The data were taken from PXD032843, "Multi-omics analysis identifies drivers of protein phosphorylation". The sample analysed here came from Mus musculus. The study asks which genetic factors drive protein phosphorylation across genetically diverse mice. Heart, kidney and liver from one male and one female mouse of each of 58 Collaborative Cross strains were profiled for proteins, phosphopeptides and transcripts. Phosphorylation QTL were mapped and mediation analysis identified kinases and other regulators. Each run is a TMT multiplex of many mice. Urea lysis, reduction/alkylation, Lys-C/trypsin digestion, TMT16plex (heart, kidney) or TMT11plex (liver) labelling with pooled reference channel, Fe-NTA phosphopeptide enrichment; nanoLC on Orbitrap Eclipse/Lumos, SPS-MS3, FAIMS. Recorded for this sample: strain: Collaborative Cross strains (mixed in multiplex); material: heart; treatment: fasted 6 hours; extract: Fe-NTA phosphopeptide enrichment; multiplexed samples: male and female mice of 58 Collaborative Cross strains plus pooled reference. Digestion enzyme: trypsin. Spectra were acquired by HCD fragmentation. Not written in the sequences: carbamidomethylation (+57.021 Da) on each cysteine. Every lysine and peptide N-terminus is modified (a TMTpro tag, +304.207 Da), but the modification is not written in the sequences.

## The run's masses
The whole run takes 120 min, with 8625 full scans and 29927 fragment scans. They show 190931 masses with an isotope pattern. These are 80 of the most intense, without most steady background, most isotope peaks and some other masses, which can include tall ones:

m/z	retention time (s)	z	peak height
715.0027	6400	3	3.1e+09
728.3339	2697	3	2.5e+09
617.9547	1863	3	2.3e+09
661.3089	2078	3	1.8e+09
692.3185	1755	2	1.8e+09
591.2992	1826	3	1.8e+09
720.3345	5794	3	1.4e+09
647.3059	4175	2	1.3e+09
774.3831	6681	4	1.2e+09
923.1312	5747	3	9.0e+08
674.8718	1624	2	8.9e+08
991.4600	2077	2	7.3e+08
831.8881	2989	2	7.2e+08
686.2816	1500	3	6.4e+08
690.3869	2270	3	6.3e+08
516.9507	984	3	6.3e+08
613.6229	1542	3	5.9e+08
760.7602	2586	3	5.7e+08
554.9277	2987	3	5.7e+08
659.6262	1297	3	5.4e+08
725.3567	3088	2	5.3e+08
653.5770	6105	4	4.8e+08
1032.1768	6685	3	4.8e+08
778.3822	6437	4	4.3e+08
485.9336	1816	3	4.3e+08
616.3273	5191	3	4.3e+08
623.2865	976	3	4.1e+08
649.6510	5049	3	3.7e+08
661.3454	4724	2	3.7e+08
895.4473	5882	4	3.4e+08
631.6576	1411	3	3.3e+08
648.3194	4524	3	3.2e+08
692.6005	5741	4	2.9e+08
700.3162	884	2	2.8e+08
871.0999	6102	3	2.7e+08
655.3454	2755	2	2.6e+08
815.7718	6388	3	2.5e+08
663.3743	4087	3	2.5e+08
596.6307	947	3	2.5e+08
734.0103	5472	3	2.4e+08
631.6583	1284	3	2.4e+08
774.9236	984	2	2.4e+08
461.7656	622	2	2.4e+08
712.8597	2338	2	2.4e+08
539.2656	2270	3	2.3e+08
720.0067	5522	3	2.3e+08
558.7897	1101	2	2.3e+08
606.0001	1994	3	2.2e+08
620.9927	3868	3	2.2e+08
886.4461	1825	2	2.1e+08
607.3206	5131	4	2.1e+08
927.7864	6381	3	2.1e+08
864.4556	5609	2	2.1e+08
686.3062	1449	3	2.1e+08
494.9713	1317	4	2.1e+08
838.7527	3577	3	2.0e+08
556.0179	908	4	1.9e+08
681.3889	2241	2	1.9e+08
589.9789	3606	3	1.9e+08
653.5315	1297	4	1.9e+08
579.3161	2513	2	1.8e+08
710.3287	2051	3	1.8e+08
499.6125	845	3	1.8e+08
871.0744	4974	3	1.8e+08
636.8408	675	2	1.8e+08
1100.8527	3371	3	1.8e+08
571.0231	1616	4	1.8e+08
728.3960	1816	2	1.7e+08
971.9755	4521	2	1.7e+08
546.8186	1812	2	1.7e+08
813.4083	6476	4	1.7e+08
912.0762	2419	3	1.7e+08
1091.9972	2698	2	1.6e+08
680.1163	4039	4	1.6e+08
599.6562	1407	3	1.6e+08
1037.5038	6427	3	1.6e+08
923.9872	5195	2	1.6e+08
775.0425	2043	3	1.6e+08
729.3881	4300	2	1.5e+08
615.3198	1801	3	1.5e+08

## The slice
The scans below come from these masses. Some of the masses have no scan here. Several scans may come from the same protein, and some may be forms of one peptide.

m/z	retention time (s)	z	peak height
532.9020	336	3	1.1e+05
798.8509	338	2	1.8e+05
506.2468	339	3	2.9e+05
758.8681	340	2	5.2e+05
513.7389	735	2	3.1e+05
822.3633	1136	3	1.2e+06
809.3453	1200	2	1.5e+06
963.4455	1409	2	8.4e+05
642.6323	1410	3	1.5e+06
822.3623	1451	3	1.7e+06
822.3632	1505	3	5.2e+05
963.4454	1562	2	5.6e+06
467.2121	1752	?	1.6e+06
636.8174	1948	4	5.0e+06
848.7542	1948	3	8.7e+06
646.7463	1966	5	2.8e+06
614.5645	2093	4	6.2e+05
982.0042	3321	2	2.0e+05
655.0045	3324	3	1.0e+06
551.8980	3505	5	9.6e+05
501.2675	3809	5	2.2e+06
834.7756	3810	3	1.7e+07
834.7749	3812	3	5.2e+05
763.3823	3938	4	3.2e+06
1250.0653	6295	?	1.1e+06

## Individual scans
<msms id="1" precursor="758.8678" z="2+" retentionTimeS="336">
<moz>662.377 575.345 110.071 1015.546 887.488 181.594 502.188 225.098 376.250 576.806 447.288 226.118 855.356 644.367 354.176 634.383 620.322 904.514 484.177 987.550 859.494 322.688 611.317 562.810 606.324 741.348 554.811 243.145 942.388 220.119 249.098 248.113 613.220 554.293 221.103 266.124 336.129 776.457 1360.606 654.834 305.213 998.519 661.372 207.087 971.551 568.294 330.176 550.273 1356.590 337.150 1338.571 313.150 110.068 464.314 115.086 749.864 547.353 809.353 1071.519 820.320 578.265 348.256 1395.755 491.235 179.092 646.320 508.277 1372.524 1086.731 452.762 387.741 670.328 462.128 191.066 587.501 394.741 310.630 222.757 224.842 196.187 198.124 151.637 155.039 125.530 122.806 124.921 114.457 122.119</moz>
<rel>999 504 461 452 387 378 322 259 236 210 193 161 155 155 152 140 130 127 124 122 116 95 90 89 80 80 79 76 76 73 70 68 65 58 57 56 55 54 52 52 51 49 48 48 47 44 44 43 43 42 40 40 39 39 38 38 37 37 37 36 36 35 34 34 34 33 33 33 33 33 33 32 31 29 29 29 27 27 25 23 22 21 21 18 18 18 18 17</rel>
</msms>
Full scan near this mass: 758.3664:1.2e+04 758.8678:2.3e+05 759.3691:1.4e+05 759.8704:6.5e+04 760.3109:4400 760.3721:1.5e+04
Top hit: AAQSPQQHSSGD
Est. probability: 0.99
Protein: Monocarboxylate transporter 1 (Slc16a1, P53986)
Interpreted peaks: [(110.071, "immonium H"), (191.066, "y2"), (198.124, "int PQ-CO"), (207.087, "int HS-H2O"), (225.098, "int HS"), (226.118, "int PQ"), (266.124, "int QH"), (305.213, "cleaved tag"), (313.150, "int QSP"), (348.256, "a1"), (354.176, "int PQQ"), (376.250, "b1"), (447.288, "b2"), (484.177, "y5-H2O"), (491.235, "int PQQH"), (502.188, "y5"), (547.353, "a3"), (568.294, "b8-NH3++"), (575.345, "b3"), (576.806, "b8++"), (578.265, "int PQQHS"), (611.317, "b9-H2O++"), (613.220, "y6-NH3"), (620.322, "b9++"), (634.383, "a4"), (644.367, "b4-H2O"), (654.834, "b10-H2O++"), (662.377, "b4"), (749.864, "prec-H2O++"), (855.356, "y8"), (859.494, "a6"), (887.488, "b6"), (942.388, "y9"), (987.550, "a7"), (998.519, "b7-NH3"), (1015.546, "b7")]

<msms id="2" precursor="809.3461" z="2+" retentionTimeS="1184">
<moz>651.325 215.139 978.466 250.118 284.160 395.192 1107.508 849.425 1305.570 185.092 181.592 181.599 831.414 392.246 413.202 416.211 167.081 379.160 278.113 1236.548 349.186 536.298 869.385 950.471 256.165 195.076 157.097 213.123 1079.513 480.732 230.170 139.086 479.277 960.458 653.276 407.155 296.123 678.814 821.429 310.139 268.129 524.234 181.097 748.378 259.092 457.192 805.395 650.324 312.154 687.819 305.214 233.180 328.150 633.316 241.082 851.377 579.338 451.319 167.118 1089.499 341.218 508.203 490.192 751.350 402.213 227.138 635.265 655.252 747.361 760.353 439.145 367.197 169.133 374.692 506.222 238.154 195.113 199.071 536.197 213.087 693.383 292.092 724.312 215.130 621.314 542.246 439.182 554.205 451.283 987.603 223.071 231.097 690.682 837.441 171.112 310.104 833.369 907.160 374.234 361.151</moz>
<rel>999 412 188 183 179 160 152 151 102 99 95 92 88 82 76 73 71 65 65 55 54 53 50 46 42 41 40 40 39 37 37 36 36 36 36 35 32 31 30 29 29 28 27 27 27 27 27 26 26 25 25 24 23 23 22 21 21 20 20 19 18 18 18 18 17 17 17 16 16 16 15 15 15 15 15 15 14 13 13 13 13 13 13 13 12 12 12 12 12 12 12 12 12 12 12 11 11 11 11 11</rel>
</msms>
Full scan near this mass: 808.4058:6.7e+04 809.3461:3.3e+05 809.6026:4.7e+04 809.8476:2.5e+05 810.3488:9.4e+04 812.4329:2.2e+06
Top hit: SSGDPTEEES[Phospho]PV
Est. probability: 0.99
Protein: Monocarboxylate transporter 1 (Slc16a1, P53986)
Interpreted peaks: [(185.092, "int DP-CO"), (213.087, "int DP"), (215.139, "y2"), (231.097, "int TE"), (241.082, "int EE-H2O"), (259.092, "int EE"), (284.160, "y3-H3PO4"), (305.214, "cleaved tag"), (310.139, "int PTE-H2O"), (328.150, "int PTE"), (392.246, "b1"), (413.202, "y4-H3PO4"), (451.283, "a2"), (457.192, "int PTEE"), (479.277, "b2"), (536.298, "b3"), (542.246, "y5-H3PO4"), (633.316, "b4-H2O"), (651.325, "b4"), (748.378, "b5"), (760.353, "prec-H3PO4++"), (821.429, "a6"), (831.414, "b6-H2O"), (849.425, "b6"), (869.385, "y8-H3PO4"), (950.471, "a7"), (960.458, "b7-H2O"), (978.466, "b7"), (1079.513, "a8"), (1089.499, "b8-H2O"), (1107.508, "b8"), (1236.548, "b9"), (1305.570, "b10-H3PO4")]

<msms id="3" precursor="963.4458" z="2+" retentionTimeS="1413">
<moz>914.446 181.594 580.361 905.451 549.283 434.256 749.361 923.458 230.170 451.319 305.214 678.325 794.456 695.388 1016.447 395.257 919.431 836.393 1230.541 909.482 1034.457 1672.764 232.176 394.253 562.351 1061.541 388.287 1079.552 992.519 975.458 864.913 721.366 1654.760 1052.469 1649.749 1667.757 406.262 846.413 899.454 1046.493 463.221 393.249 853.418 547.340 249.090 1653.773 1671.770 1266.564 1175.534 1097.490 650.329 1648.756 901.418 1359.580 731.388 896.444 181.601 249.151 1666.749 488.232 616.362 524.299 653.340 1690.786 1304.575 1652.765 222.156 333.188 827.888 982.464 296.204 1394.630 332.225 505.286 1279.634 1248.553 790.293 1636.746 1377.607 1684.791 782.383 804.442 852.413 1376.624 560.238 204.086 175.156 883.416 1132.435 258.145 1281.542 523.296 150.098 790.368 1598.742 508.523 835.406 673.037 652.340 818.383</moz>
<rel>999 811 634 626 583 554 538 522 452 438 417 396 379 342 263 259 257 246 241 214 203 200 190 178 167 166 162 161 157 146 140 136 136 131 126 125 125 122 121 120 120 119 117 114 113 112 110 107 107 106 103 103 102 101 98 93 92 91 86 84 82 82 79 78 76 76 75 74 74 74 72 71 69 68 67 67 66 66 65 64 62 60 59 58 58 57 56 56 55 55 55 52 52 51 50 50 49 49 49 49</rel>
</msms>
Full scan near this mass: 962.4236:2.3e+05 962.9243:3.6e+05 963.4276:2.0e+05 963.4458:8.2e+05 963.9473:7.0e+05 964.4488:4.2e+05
Top hit: EDEAST[Phospho]DVDEK
Est. probability: 0.98
Protein: Monocarboxylate transporter 1 (Slc16a1, P53986)
Interpreted peaks: [(305.214, "cleaved tag"), (406.262, "a1"), (434.256, "b1"), (451.319, "y1"), (549.283, "b2"), (562.351, "y2-H2O"), (580.361, "y2"), (650.329, "a3"), (678.325, "b3"), (695.388, "y3"), (721.366, "a4"), (749.361, "b4"), (794.456, "y4"), (818.383, "b5-H2O"), (836.393, "b5"), (909.482, "y5"), (919.431, "b6-H3PO4"), (992.519, "y6-H3PO4"), (1034.457, "b7-H3PO4"), (1079.552, "y7-H3PO4"), (1132.435, "b7"), (1279.634, "y9-H3PO4"), (1377.607, "y9")]

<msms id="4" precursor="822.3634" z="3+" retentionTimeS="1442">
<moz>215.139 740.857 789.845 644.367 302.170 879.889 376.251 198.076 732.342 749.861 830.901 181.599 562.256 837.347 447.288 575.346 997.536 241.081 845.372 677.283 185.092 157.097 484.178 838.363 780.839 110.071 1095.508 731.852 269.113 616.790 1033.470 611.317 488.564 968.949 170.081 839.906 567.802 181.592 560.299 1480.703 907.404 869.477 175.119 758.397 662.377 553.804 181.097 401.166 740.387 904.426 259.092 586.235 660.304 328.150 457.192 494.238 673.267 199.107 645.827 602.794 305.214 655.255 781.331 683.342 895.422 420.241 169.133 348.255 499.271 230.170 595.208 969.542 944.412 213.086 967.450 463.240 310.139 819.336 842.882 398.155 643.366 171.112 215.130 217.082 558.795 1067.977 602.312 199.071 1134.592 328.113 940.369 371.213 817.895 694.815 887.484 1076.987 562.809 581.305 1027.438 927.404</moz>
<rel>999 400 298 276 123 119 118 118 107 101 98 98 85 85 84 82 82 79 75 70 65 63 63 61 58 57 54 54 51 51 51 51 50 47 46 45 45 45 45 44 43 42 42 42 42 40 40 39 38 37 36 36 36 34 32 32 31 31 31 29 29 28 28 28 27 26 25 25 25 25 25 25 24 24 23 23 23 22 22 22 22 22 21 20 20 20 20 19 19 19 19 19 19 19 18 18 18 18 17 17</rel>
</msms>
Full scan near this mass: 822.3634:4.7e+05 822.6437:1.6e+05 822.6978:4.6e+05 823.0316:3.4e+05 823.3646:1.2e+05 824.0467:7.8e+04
Relative to scan 1, this peptide measures about 948.35 Da heavier. The peaks in common include scan 1's b1, b2 and b3.
Top hit: AAQS[Phospho]PQQHSSGDPTEEESPV
Est. probability: 0.99
Protein: Monocarboxylate transporter 1 (Slc16a1, P53986)
Interpreted peaks: [(110.071, "immonium H"), (157.097, "int SP-CO"), (171.112, "int PT-CO"), (181.097, "int PT-H2O"), (185.092, "int SP"), (199.071, "int ES-H2O"), (199.107, "int PT"), (213.086, "int DP"), (215.139, "y2"), (217.082, "int ES"), (241.081, "int EE-H2O"), (259.092, "int EE"), (302.170, "y3"), (305.214, "cleaved tag"), (310.139, "int PTE-H2O"), (328.150, "int PTE"), (348.255, "a1"), (376.251, "b1"), (447.288, "b2"), (457.192, "int PTEE"), (567.802, "b8-H3PO4++"), (575.346, "b3"), (586.235, "int PTEEE"), (611.317, "b9-H3PO4++"), (616.790, "b8++"), (644.367, "b4-H3PO4"), (660.304, "b9++"), (673.267, "int PTEEES"), (683.342, "b11-H3PO4++"), (694.815, "b10-H2O++"), (740.857, "b12-H3PO4++"), (780.839, "b12-H2O++"), (781.331, "b12-NH3++"), (789.845, "b12++"), (839.906, "b14-H3PO4++"), (869.477, "b6-H3PO4"), (879.889, "b14-H2O++"), (904.426, "b15-H3PO4++"), (944.412, "b15-H2O++"), (967.450, "b6"), (968.949, "b16-H3PO4++"), (997.536, "b7-H3PO4"), (1033.470, "b17-H3PO4++"), (1076.987, "b18-H3PO4++"), (1095.508, "b7"), (1134.592, "b8-H3PO4"), (1480.703, "b12-H3PO4")]

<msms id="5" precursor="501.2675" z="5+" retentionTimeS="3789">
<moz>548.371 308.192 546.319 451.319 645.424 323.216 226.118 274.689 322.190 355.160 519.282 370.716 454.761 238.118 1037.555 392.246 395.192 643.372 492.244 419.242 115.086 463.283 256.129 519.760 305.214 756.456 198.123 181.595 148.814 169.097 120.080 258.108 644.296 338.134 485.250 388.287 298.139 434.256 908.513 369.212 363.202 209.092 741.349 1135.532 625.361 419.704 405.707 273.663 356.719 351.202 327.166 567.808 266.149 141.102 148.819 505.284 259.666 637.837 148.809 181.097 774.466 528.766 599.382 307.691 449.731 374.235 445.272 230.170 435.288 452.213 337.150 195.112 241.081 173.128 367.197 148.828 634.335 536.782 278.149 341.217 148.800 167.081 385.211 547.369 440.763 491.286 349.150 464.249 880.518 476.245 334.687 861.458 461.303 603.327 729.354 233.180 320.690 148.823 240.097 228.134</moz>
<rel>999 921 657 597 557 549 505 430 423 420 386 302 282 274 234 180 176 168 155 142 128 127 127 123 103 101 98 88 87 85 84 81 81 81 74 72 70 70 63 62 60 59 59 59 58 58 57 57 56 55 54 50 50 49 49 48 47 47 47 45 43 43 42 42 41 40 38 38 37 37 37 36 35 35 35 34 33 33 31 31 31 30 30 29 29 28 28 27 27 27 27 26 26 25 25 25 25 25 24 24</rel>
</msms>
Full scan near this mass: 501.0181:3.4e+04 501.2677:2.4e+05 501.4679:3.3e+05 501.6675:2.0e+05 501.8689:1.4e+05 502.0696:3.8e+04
Top hit: SAT[Phospho]PPPAEPASLPQEPPK
Est. probability: 0.99
Protein: Ras GTPase-activating protein-binding protein 2 (G3bp2, Q3U931)
Interpreted peaks: [(141.102, "int PA-CO"), (169.097, "int PA"), (195.112, "int PP"), (198.123, "int PQ-CO"), (226.118, "int PQ"), (238.118, "int PAS-H2O"), (240.097, "int QE-H2O"), (256.129, "int PAS"), (258.108, "int QE"), (266.149, "int PPA"), (274.689, "y2++"), (298.139, "int PAE"), (305.214, "cleaved tag"), (323.216, "y3++"), (337.150, "int PQE-H2O"), (355.160, "int PQE"), (363.202, "int PPPA"), (369.212, "int PASL"), (392.246, "b1"), (395.192, "int PPAE"), (435.288, "a2"), (445.272, "b2-H2O"), (451.319, "y1"), (452.213, "int PQEP"), (463.283, "b2"), (491.286, "y6-H2O++"), (492.244, "int PPPAE"), (546.319, "b3-H3PO4"), (548.371, "y2"), (643.372, "b4-H3PO4"), (644.296, "b3"), (645.424, "y3"), (741.349, "b4"), (756.456, "y4-H2O"), (774.466, "y4"), (908.513, "b7-H3PO4"), (1037.555, "b8-H3PO4"), (1135.532, "b8")]

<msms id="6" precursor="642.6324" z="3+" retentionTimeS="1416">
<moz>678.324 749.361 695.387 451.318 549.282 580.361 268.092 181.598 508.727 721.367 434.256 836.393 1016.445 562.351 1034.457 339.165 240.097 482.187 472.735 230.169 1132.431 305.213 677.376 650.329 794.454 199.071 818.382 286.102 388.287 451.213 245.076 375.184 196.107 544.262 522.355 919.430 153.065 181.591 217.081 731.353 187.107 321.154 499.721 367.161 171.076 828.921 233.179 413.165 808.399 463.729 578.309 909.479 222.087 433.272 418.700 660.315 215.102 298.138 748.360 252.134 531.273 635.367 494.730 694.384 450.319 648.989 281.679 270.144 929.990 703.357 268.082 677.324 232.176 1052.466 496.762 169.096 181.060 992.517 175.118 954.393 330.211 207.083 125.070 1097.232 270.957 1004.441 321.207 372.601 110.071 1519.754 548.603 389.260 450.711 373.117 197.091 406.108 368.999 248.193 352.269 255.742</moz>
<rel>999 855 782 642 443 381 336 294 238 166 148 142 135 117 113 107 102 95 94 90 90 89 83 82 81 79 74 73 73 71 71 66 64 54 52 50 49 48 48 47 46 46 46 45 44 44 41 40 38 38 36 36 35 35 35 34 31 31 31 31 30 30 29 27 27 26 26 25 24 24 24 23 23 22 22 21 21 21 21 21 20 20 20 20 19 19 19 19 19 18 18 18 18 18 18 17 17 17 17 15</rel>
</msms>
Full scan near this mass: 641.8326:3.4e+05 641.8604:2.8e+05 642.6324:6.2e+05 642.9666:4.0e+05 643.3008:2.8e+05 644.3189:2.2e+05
Same neutral mass as scan 3, at another charge and at about the same time. The peaks in common include that scan's b4, b5, b7, y1, y2, y3, y4 and y5.
Top hit: EDEAST[Phospho]DVDEK
Est. probability: 0.99
Protein: Monocarboxylate transporter 1 (Slc16a1, P53986)
Interpreted peaks: [(187.107, "int DV-CO"), (215.102, "int DV"), (217.081, "int DE-CO"), (245.076, "int DE"), (281.679, "y2-H2O++"), (305.213, "cleaved tag"), (434.256, "b1"), (451.318, "y1"), (496.762, "y6-H3PO4++"), (531.273, "b2-H2O"), (549.282, "b2"), (562.351, "y2-H2O"), (580.361, "y2"), (650.329, "a3"), (660.315, "b3-H2O"), (677.376, "y3-H2O"), (678.324, "b3"), (695.387, "y3"), (721.367, "a4"), (731.353, "b4-H2O"), (749.361, "b4"), (794.454, "y4"), (808.399, "a5"), (818.382, "b5-H2O"), (836.393, "b5"), (909.479, "y5"), (919.430, "b6-H3PO4"), (992.517, "y6-H3PO4"), (1034.457, "b7-H3PO4"), (1132.431, "b7")]

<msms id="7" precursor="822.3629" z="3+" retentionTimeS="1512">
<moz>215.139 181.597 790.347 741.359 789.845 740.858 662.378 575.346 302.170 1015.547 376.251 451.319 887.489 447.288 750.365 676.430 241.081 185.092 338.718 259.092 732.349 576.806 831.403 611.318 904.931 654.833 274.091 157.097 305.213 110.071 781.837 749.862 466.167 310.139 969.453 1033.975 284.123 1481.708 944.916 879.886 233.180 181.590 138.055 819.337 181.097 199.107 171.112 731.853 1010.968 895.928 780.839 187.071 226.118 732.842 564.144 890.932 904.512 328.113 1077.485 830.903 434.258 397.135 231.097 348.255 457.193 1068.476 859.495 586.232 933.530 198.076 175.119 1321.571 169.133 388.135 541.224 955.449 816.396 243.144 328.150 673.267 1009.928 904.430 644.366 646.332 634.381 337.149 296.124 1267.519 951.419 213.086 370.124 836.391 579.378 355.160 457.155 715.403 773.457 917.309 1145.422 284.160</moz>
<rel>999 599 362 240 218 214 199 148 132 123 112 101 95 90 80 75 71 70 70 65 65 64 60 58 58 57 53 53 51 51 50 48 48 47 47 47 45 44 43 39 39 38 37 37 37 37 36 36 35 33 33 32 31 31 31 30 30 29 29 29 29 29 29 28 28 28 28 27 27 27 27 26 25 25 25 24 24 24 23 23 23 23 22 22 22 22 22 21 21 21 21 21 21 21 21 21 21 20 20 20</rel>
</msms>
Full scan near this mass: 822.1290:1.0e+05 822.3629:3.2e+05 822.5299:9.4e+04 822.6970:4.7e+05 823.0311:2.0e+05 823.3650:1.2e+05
The same precursor as scan 4. A modification may sit on another residue here, which would move the fragments between the two sites. Shared peaks include scan 4's b1, b2, b3, b12++, y2 and y3.
Top hit: AAQSPQQHS[Phospho]SGDPTEEESPV
Est. probability: 0.85
Competing matches: AAQSPQQHSS[Phospho]GDPTEEESPV (0.10)
Positional isomers that this scan does not fully resolve.
Protein: Monocarboxylate transporter 1 (Slc16a1, P53986)
Interpreted peaks for the leading candidate: [(110.071, "immonium H"), (157.097, "int SP-CO"), (171.112, "int PT-CO"), (181.097, "int PT-H2O"), (185.092, "int SP"), (199.107, "int PT"), (213.086, "int DP"), (215.139, "y2"), (226.118, "int PQ"), (231.097, "int TE"), (241.081, "int EE-H2O"), (259.092, "int EE"), (284.160, "y3-H2O"), (302.170, "y3"), (305.213, "cleaved tag"), (310.139, "int PTE-H2O"), (328.150, "int PTE"), (348.255, "a1"), (370.124, "int EEE-H2O"), (376.251, "b1"), (388.135, "int EEE"), (447.288, "b2"), (457.193, "int PTEE"), (575.346, "b3"), (576.806, "b8++"), (586.232, "int PTEEE"), (611.318, "b9-H3PO4++"), (634.381, "a4"), (644.366, "b4-H2O"), (654.833, "b10-H3PO4++"), (662.378, "b4"), (673.267, "int PTEEES"), (740.858, "b12-H3PO4++"), (741.359, "b12-H3PO4++ 13C"), (780.839, "b12-H2O++"), (789.845, "b12++"), (790.347, "y7"), (859.495, "a6"), (879.886, "b14-H2O++"), (887.489, "b6"), (904.430, "b15-H3PO4++"), (1015.547, "b7")]

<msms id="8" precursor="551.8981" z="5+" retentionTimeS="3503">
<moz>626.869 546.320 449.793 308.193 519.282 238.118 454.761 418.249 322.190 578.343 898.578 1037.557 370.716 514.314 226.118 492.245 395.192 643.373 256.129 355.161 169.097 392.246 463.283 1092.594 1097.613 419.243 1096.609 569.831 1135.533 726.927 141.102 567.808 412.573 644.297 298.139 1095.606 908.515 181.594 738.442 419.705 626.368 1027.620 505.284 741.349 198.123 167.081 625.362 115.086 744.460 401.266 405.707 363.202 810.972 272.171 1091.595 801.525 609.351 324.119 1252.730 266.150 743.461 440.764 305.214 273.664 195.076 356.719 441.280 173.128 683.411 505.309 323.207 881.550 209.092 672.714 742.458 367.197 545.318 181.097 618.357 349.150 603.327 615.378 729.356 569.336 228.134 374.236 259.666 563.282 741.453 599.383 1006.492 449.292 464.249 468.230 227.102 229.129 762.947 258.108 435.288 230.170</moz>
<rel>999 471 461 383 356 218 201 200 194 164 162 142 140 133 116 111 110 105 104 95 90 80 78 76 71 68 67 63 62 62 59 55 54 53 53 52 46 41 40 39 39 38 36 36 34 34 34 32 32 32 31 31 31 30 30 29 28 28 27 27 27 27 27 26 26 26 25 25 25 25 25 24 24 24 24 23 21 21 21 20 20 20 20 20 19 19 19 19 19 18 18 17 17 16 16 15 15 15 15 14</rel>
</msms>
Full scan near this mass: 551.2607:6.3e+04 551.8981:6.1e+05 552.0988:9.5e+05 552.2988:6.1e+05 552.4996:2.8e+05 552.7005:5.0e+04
Relative to scan 5, the neutral mass is about 253.15 Da heavier. Shared peaks include scan 5's b1, b2, b3, b4 and b8. Moved by the same mass, divided by the ion's charge: scan 5's y2 to 801.525 (y4 here), y2++ to 401.266 (y4++ here), y3 to 898.578 (y5 here), y3++ to 449.793 (y5++ here), y4 to 1027.620 (y6 here).
Top hit: SAT[Phospho]PPPAEPASLPQEPPKPR
Est. probability: 0.99
Protein: Ras GTPase-activating protein-binding protein 2 (G3bp2, Q3U931)
Interpreted peaks: [(141.102, "int PA-CO"), (169.097, "int PA"), (198.123, "int PQ-CO"), (209.092, "int EP-H2O"), (226.118, "int PQ"), (227.102, "int EP"), (238.118, "int PAS-H2O"), (256.129, "int PAS"), (258.108, "int QE"), (266.150, "int PPA"), (272.171, "y2"), (298.139, "int PAE"), (305.214, "cleaved tag"), (355.161, "int PQE"), (363.202, "int PPPA"), (392.246, "b1"), (395.192, "int PPAE"), (401.266, "y4++"), (418.249, "y8+++"), (435.288, "a2"), (441.280, "y5-NH3++"), (449.793, "y5++"), (463.283, "b2"), (492.245, "int PPPAE"), (505.309, "y6-H2O++"), (514.314, "y6++"), (546.320, "b3-H3PO4"), (563.282, "int PPAEPA"), (569.336, "y7-H2O++"), (569.831, "y7-NH3++"), (578.343, "y7++"), (618.357, "y8-NH3++"), (626.869, "y8++"), (643.373, "b4-H3PO4"), (644.297, "b3"), (683.411, "y9++"), (726.927, "y10++"), (741.349, "b4"), (801.525, "y4"), (810.972, "y12++"), (881.550, "y5-NH3"), (898.578, "y5"), (908.515, "b7-H3PO4"), (1006.492, "b7"), (1027.620, "y6"), (1037.557, "b8-H3PO4"), (1135.533, "b8"), (1252.730, "y8")]

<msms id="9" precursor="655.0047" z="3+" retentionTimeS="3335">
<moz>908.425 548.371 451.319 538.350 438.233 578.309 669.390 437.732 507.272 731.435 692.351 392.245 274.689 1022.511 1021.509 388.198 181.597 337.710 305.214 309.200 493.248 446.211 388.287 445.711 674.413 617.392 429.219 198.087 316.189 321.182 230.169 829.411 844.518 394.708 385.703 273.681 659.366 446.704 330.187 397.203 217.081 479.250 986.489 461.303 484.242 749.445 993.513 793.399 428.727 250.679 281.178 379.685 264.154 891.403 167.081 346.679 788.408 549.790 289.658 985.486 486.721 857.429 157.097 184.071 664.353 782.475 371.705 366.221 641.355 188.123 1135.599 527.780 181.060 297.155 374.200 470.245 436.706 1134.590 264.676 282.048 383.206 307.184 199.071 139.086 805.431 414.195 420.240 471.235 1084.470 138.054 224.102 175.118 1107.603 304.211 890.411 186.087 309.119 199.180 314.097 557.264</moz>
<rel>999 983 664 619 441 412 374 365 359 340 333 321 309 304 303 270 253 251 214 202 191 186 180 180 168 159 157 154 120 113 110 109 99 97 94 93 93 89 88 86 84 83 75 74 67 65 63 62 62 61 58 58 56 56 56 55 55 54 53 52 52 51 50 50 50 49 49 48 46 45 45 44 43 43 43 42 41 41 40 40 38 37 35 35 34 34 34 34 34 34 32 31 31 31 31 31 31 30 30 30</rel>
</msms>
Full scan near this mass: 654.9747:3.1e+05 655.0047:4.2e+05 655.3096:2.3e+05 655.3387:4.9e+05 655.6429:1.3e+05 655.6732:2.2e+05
Top hit: SDANTDLIGGS[Phospho]PK
Est. probability: 0.99
Protein: Monocarboxylate transporter 1 (Slc16a1, P53986)
Interpreted peaks: [(186.087, "int AN"), (199.071, "int TD-H2O"), (217.081, "int TD"), (274.689, "y2++"), (282.048, "int GGS[Phospho]"), (305.214, "cleaved tag"), (309.200, "y3-H3PO4++"), (337.710, "y4-H3PO4++"), (366.221, "y5-H3PO4++"), (392.245, "b1"), (451.319, "y1"), (507.272, "b2"), (548.371, "y2"), (578.309, "b3"), (617.392, "y3-H3PO4"), (664.353, "a4"), (674.413, "y4-H3PO4"), (692.351, "b4"), (731.435, "y5-H3PO4"), (793.399, "b5"), (829.411, "y5"), (844.518, "y6-H3PO4"), (890.411, "b6-H2O"), (891.403, "b6-NH3"), (908.425, "b6"), (993.513, "a7"), (1021.509, "b7"), (1022.511, "b7 13C"), (1134.590, "b8"), (1135.599, "b8 13C")]

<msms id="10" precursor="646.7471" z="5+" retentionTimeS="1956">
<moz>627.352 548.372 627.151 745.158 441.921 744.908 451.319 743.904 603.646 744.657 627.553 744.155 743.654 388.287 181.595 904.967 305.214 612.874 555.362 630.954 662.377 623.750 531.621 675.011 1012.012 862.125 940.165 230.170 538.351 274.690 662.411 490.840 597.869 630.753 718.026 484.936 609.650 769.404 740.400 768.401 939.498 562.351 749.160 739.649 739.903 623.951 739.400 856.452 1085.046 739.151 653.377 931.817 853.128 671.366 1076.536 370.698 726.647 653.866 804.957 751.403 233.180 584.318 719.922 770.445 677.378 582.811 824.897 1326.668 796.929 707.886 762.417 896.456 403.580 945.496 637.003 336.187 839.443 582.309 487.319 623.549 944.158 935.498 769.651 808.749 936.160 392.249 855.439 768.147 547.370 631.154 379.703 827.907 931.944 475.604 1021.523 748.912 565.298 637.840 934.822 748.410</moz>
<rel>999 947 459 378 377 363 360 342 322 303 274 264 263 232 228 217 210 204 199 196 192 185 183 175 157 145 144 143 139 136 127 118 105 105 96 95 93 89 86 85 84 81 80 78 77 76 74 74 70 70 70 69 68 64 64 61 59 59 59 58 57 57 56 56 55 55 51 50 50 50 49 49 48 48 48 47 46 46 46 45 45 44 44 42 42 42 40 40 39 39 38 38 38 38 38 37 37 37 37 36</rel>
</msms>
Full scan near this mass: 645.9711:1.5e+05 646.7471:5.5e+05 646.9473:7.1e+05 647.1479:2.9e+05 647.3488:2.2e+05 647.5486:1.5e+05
Top hit: REGKEDEAS[Phospho]TDVDEKPK
Est. probability: 0.98
Protein: Monocarboxylate transporter 1 (Slc16a1, P53986)
Interpreted peaks: [(274.690, "y2++"), (305.214, "cleaved tag"), (403.580, "b5+++"), (441.921, "b6+++"), (451.319, "y1"), (484.936, "b7+++"), (490.840, "y3++"), (548.372, "y2"), (555.362, "y4++"), (612.874, "y5++"), (627.151, "prec-H3PO4^5"), (627.352, "prec-H3PO4^5 13C"), (627.553, "prec-H3PO4^5 13C2"), (653.377, "b6-H2O++"), (653.866, "b6-NH3++"), (662.377, "b6++"), (662.411, "y6++"), (677.378, "int KED"), (719.922, "y7++"), (748.410, "int EGKE"), (762.417, "b8++"), (770.445, "y8++"), (796.929, "b9-H3PO4++"), (804.957, "y9-H3PO4++"), (904.967, "b11-H3PO4++"), (1012.012, "b13-H3PO4++"), (1076.536, "b14-H3PO4++")]

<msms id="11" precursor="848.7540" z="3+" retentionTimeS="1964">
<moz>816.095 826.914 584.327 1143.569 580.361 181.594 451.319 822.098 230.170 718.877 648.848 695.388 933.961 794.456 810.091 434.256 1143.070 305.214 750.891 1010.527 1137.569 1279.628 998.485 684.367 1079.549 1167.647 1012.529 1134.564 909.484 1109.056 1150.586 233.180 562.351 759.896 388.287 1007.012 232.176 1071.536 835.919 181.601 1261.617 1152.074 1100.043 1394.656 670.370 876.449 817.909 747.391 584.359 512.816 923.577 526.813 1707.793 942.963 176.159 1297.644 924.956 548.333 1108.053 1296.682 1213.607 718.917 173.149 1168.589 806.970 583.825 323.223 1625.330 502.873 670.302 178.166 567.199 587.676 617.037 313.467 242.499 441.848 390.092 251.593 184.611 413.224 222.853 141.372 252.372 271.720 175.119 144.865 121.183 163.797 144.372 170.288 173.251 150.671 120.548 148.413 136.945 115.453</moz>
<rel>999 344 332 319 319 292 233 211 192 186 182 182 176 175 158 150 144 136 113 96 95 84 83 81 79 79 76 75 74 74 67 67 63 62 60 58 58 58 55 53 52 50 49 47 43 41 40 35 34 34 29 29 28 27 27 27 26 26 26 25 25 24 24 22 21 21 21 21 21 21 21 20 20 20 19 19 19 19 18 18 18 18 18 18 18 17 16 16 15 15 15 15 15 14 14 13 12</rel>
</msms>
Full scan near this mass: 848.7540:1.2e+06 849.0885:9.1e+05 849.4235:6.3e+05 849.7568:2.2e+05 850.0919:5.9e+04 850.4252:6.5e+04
Relative to scan 3, this peptide measures about 618.36 Da heavier. The peaks in common include that scan's b1, y1, y2, y3, y4 and y5. Shifted by that mass: scan 3's b2 to 1167.647 (b5 here), b3 to 1296.682 (b6 here).
Top hit: EGKEDEAS[Phospho]TDVDEK
Est. probability: 0.98
Protein: Monocarboxylate transporter 1 (Slc16a1, P53986)
Interpreted peaks: [(305.214, "cleaved tag"), (434.256, "b1"), (451.319, "y1"), (526.813, "b4++"), (562.351, "y2-H2O"), (580.361, "y2"), (584.327, "b5++"), (648.848, "b6++"), (684.367, "b7++"), (695.388, "y3"), (718.877, "b8-H3PO4++"), (794.456, "y4"), (816.095, "prec-H3PO4+++"), (826.914, "b10-H3PO4++"), (876.449, "b11-H3PO4++"), (909.484, "y5"), (923.577, "b3"), (933.961, "b12-H3PO4++"), (998.485, "b13-H3PO4++"), (1007.012, "y13-H3PO4++"), (1010.527, "y6"), (1079.549, "y7-H3PO4"), (1150.586, "y8-H3PO4"), (1167.647, "b5"), (1279.628, "y9-H3PO4"), (1296.682, "b6"), (1394.656, "y10-H3PO4")]

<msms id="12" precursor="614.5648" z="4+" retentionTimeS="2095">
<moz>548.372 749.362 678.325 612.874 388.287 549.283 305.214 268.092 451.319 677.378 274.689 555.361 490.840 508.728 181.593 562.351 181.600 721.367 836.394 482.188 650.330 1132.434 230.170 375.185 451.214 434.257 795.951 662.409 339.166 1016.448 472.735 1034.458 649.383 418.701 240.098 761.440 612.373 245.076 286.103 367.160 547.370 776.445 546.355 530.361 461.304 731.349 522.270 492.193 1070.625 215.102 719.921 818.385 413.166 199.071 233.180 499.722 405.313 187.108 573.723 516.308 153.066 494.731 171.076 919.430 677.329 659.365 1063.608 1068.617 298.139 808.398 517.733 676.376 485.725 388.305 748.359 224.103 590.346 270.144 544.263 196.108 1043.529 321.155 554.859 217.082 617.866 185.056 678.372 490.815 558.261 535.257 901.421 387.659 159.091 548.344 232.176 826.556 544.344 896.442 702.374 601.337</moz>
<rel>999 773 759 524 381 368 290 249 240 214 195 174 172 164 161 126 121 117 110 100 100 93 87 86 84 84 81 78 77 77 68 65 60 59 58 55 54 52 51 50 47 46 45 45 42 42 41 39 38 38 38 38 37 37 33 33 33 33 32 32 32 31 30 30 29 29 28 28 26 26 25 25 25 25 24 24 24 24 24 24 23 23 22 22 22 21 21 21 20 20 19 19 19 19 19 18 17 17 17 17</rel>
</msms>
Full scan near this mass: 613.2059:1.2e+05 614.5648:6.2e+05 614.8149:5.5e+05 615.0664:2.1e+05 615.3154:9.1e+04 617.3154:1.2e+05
Compared with scan 3, the neutral mass is about 529.35 Da heavier. The peaks in common include scan 3's b1, b2, b3, b4, b5, b7 and y1.
Top hit: EDEAST[Phospho]DVDEKPK
Est. probability: 0.99
Protein: Monocarboxylate transporter 1 (Slc16a1, P53986)
Interpreted peaks: [(187.108, "int DV-CO"), (215.102, "int DV"), (217.082, "int DE-CO"), (245.076, "int DE"), (274.689, "y2++"), (305.214, "cleaved tag"), (434.257, "b1"), (451.319, "y1"), (490.840, "y3++"), (530.361, "y2-H2O"), (544.344, "int EK-H2O"), (546.355, "y4-H2O++"), (548.372, "y2"), (549.283, "b2"), (555.361, "y4++"), (562.351, "int EK"), (612.874, "y5++"), (650.330, "a3"), (659.365, "int DEK-H2O"), (662.409, "y6++"), (677.378, "int DEK"), (678.325, "b3"), (719.921, "y7++"), (721.367, "a4"), (731.349, "b4-H2O"), (749.362, "b4"), (761.440, "y8-H3PO4++"), (776.445, "int VDEK"), (808.398, "a5"), (818.385, "b5-H2O"), (836.394, "b5"), (919.430, "b6-H3PO4"), (1034.458, "b7-H3PO4"), (1132.434, "b7")]

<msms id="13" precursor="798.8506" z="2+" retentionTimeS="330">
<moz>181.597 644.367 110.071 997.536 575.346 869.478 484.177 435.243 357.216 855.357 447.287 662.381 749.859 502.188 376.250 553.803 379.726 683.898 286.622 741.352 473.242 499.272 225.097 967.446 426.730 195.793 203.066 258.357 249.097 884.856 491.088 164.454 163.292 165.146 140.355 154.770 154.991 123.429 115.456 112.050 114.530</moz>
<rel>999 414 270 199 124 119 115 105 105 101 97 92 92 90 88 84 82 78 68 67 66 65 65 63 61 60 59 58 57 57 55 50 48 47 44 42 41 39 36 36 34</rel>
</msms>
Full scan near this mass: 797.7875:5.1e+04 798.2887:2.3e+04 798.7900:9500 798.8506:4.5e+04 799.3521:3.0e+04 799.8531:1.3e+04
Relative to scan 1, the neutral mass is about 79.97 Da heavier. The peaks in common include that scan's b1, b2, b3, y5 and y8. Shifted by that mass: scan 1's b6 to 967.446.
Top hit: AAQS[Phospho]PQQHSSGD
Est. probability: 0.99
Protein: Monocarboxylate transporter 1 (Slc16a1, P53986)
Interpreted peaks: [(110.071, "immonium H"), (376.250, "b1"), (447.287, "b2"), (484.177, "y5-H2O"), (502.188, "y5"), (575.346, "b3"), (644.367, "b4-H3PO4"), (749.859, "prec-H3PO4++"), (855.357, "y8"), (869.478, "b6-H3PO4"), (967.446, "b6"), (997.536, "b7-H3PO4")]

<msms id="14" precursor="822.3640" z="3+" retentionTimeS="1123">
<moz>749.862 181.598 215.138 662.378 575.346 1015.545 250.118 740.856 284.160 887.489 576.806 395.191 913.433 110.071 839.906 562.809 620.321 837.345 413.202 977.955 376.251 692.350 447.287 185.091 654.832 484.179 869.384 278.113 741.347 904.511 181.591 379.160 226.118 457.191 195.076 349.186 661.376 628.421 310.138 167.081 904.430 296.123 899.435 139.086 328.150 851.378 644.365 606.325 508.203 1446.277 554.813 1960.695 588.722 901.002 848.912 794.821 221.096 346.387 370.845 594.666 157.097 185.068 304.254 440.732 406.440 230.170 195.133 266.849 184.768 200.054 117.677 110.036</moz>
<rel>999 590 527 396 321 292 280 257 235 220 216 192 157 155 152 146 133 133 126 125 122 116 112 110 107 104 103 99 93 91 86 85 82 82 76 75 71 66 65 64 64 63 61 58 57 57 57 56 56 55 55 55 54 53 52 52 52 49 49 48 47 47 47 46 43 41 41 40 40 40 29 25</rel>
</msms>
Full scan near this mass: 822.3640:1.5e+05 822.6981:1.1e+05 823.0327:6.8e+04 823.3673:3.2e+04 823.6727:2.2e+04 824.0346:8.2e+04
Same precursor as scan 4, but 5 min earlier. A modification may sit on another residue here, which would move the fragments between the two sites. Shared peaks include scan 4's b1, b2, b3 and y2.
Top hit: AAQSPQQHSSGDPTEEES[Phospho]PV
Est. probability: 0.99
Protein: Monocarboxylate transporter 1 (Slc16a1, P53986)
Interpreted peaks: [(110.071, "immonium H"), (157.097, "int SP-CO"), (167.081, "int SP-H2O"), (185.091, "int SP"), (215.138, "y2"), (226.118, "int PQ"), (284.160, "y3-H3PO4"), (310.138, "int PTE-H2O"), (328.150, "int PTE"), (376.251, "b1"), (413.202, "y4-H3PO4"), (447.287, "b2"), (457.191, "int PTEE"), (575.346, "b3"), (576.806, "b8++"), (620.321, "b9++"), (644.365, "b4-H2O"), (654.832, "b10-H2O++"), (662.378, "b4"), (692.350, "b11++"), (740.856, "b12-H2O++"), (741.347, "b12-NH3++"), (749.862, "b12++"), (839.906, "b14-H2O++"), (848.912, "b14++"), (869.384, "y8-H3PO4"), (887.489, "b6"), (904.430, "b15-H2O++"), (913.433, "b15++"), (977.955, "b16++"), (1015.545, "b7")]

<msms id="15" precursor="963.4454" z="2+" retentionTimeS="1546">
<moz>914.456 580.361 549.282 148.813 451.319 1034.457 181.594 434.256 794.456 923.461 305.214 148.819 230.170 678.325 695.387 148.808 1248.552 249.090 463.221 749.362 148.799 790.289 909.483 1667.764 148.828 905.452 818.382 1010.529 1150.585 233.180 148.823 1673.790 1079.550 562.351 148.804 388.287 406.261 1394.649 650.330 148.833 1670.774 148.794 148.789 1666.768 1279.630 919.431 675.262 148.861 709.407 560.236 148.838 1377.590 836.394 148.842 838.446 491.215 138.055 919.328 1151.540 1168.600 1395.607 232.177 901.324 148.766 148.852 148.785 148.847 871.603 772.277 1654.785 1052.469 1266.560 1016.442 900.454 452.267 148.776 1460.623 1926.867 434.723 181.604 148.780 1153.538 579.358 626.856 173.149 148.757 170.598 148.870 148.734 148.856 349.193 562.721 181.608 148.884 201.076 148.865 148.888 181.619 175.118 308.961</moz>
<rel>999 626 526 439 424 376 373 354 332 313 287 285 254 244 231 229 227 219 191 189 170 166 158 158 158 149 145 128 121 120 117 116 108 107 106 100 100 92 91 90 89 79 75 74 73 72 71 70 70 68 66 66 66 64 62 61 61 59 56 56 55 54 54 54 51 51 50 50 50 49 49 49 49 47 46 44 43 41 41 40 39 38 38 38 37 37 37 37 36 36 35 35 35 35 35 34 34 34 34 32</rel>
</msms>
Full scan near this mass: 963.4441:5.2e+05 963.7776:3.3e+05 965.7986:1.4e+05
Same precursor as scan 3, but 2 min later. A modification may sit on another residue here, which would move the fragments between the two sites. Recurring here: that scan's b2, b3, b4, y1, y2, y3, y4 and y5.
Top hit: EDEAS[Phospho]TDVDEK
Est. probability: 0.65
Competing matches: EDEAST[Phospho]DVDEK (0.30)
Positional isomers that this scan does not fully resolve.
Protein: Monocarboxylate transporter 1 (Slc16a1, P53986)
Interpreted peaks for the leading candidate: [(305.214, "cleaved tag"), (406.261, "a1"), (434.256, "b1"), (451.319, "y1"), (549.282, "b2"), (562.351, "y2-H2O"), (580.361, "y2"), (650.330, "a3"), (678.325, "b3"), (695.387, "y3"), (749.362, "b4"), (794.456, "y4"), (818.382, "b5-H3PO4"), (909.483, "y5"), (914.456, "prec-H3PO4++"), (919.431, "b6-H3PO4"), (1010.529, "y6"), (1034.457, "b7-H3PO4"), (1079.550, "y7-H3PO4"), (1150.585, "y8-H3PO4"), (1279.630, "y9-H3PO4"), (1394.649, "y10-H3PO4")]

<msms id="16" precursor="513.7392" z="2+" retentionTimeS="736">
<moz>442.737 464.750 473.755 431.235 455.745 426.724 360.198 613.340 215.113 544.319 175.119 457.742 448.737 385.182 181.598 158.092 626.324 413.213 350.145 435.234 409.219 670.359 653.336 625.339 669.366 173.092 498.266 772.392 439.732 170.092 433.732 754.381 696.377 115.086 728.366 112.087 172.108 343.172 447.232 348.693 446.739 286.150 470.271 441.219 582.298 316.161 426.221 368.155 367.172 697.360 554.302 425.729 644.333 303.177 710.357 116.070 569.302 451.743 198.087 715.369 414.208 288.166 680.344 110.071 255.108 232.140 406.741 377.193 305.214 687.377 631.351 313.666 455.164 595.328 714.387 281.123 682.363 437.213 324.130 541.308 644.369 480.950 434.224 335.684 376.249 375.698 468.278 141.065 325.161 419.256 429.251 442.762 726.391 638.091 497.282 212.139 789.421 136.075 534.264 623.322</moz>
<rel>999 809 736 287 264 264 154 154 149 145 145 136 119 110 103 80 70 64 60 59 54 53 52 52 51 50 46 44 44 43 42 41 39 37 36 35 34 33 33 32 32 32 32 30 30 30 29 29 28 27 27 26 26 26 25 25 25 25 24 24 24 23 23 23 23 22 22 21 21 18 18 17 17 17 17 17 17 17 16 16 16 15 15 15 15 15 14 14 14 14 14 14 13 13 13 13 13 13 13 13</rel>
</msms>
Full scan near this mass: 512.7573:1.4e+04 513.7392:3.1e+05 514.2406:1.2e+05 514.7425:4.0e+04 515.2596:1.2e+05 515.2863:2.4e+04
Top hit: none found

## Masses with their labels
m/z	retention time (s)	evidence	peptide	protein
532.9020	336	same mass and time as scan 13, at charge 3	AAQS[Phospho]PQQHSSGD	Slc16a1
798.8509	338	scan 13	AAQS[Phospho]PQQHSSGD	Slc16a1
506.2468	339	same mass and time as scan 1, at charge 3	AAQSPQQHSSGD	Slc16a1
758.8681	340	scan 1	AAQSPQQHSSGD	Slc16a1
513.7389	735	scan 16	unknown	-
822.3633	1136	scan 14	AAQSPQQHSSGDPTEEES[Phospho]PV	Slc16a1
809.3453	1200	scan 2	SSGDPTEEES[Phospho]PV	Slc16a1
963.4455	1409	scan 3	EDEAST[Phospho]DVDEK	Slc16a1
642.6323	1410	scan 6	EDEAST[Phospho]DVDEK	Slc16a1
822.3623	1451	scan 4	AAQS[Phospho]PQQHSSGDPTEEESPV	Slc16a1
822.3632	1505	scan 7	AAQSPQQHS[Phospho]SGDPTEEESPV (site uncertain)	Slc16a1
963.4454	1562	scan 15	EDEAS[Phospho]TDVDEK (site uncertain)	Slc16a1
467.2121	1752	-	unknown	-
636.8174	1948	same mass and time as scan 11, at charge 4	EGKEDEAS[Phospho]TDVDEK	Slc16a1
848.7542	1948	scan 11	EGKEDEAS[Phospho]TDVDEK	Slc16a1
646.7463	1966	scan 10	REGKEDEAS[Phospho]TDVDEKPK	Slc16a1
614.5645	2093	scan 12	EDEAST[Phospho]DVDEKPK	Slc16a1
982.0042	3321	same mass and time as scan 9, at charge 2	SDANTDLIGGS[Phospho]PK	Slc16a1
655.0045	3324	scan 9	SDANTDLIGGS[Phospho]PK	Slc16a1
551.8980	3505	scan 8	SAT[Phospho]PPPAEPASLPQEPPKPR	G3bp2
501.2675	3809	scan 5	SAT[Phospho]PPPAEPASLPQEPPK	G3bp2
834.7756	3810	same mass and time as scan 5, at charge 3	SAT[Phospho]PPPAEPASLPQEPPK	G3bp2
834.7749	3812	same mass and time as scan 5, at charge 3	SAT[Phospho]PPPAEPASLPQEPPK	G3bp2
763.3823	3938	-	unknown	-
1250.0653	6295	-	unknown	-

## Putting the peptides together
- Scans 1, 2, 3, 4, 6, 7, 9, 10, 11, 12, 13, 14 and 15: 8 peptides of Monocarboxylate transporter 1 (Slc16a1, P53986). These scans cover residues 220-232, 453-469 and 474-493 of its 493 residues.
- Scans 5 and 8: 2 peptides of Ras GTPase-activating protein-binding protein 2 (G3bp2, Q3U931). These scans cover residues 225-244 of its 448 residues.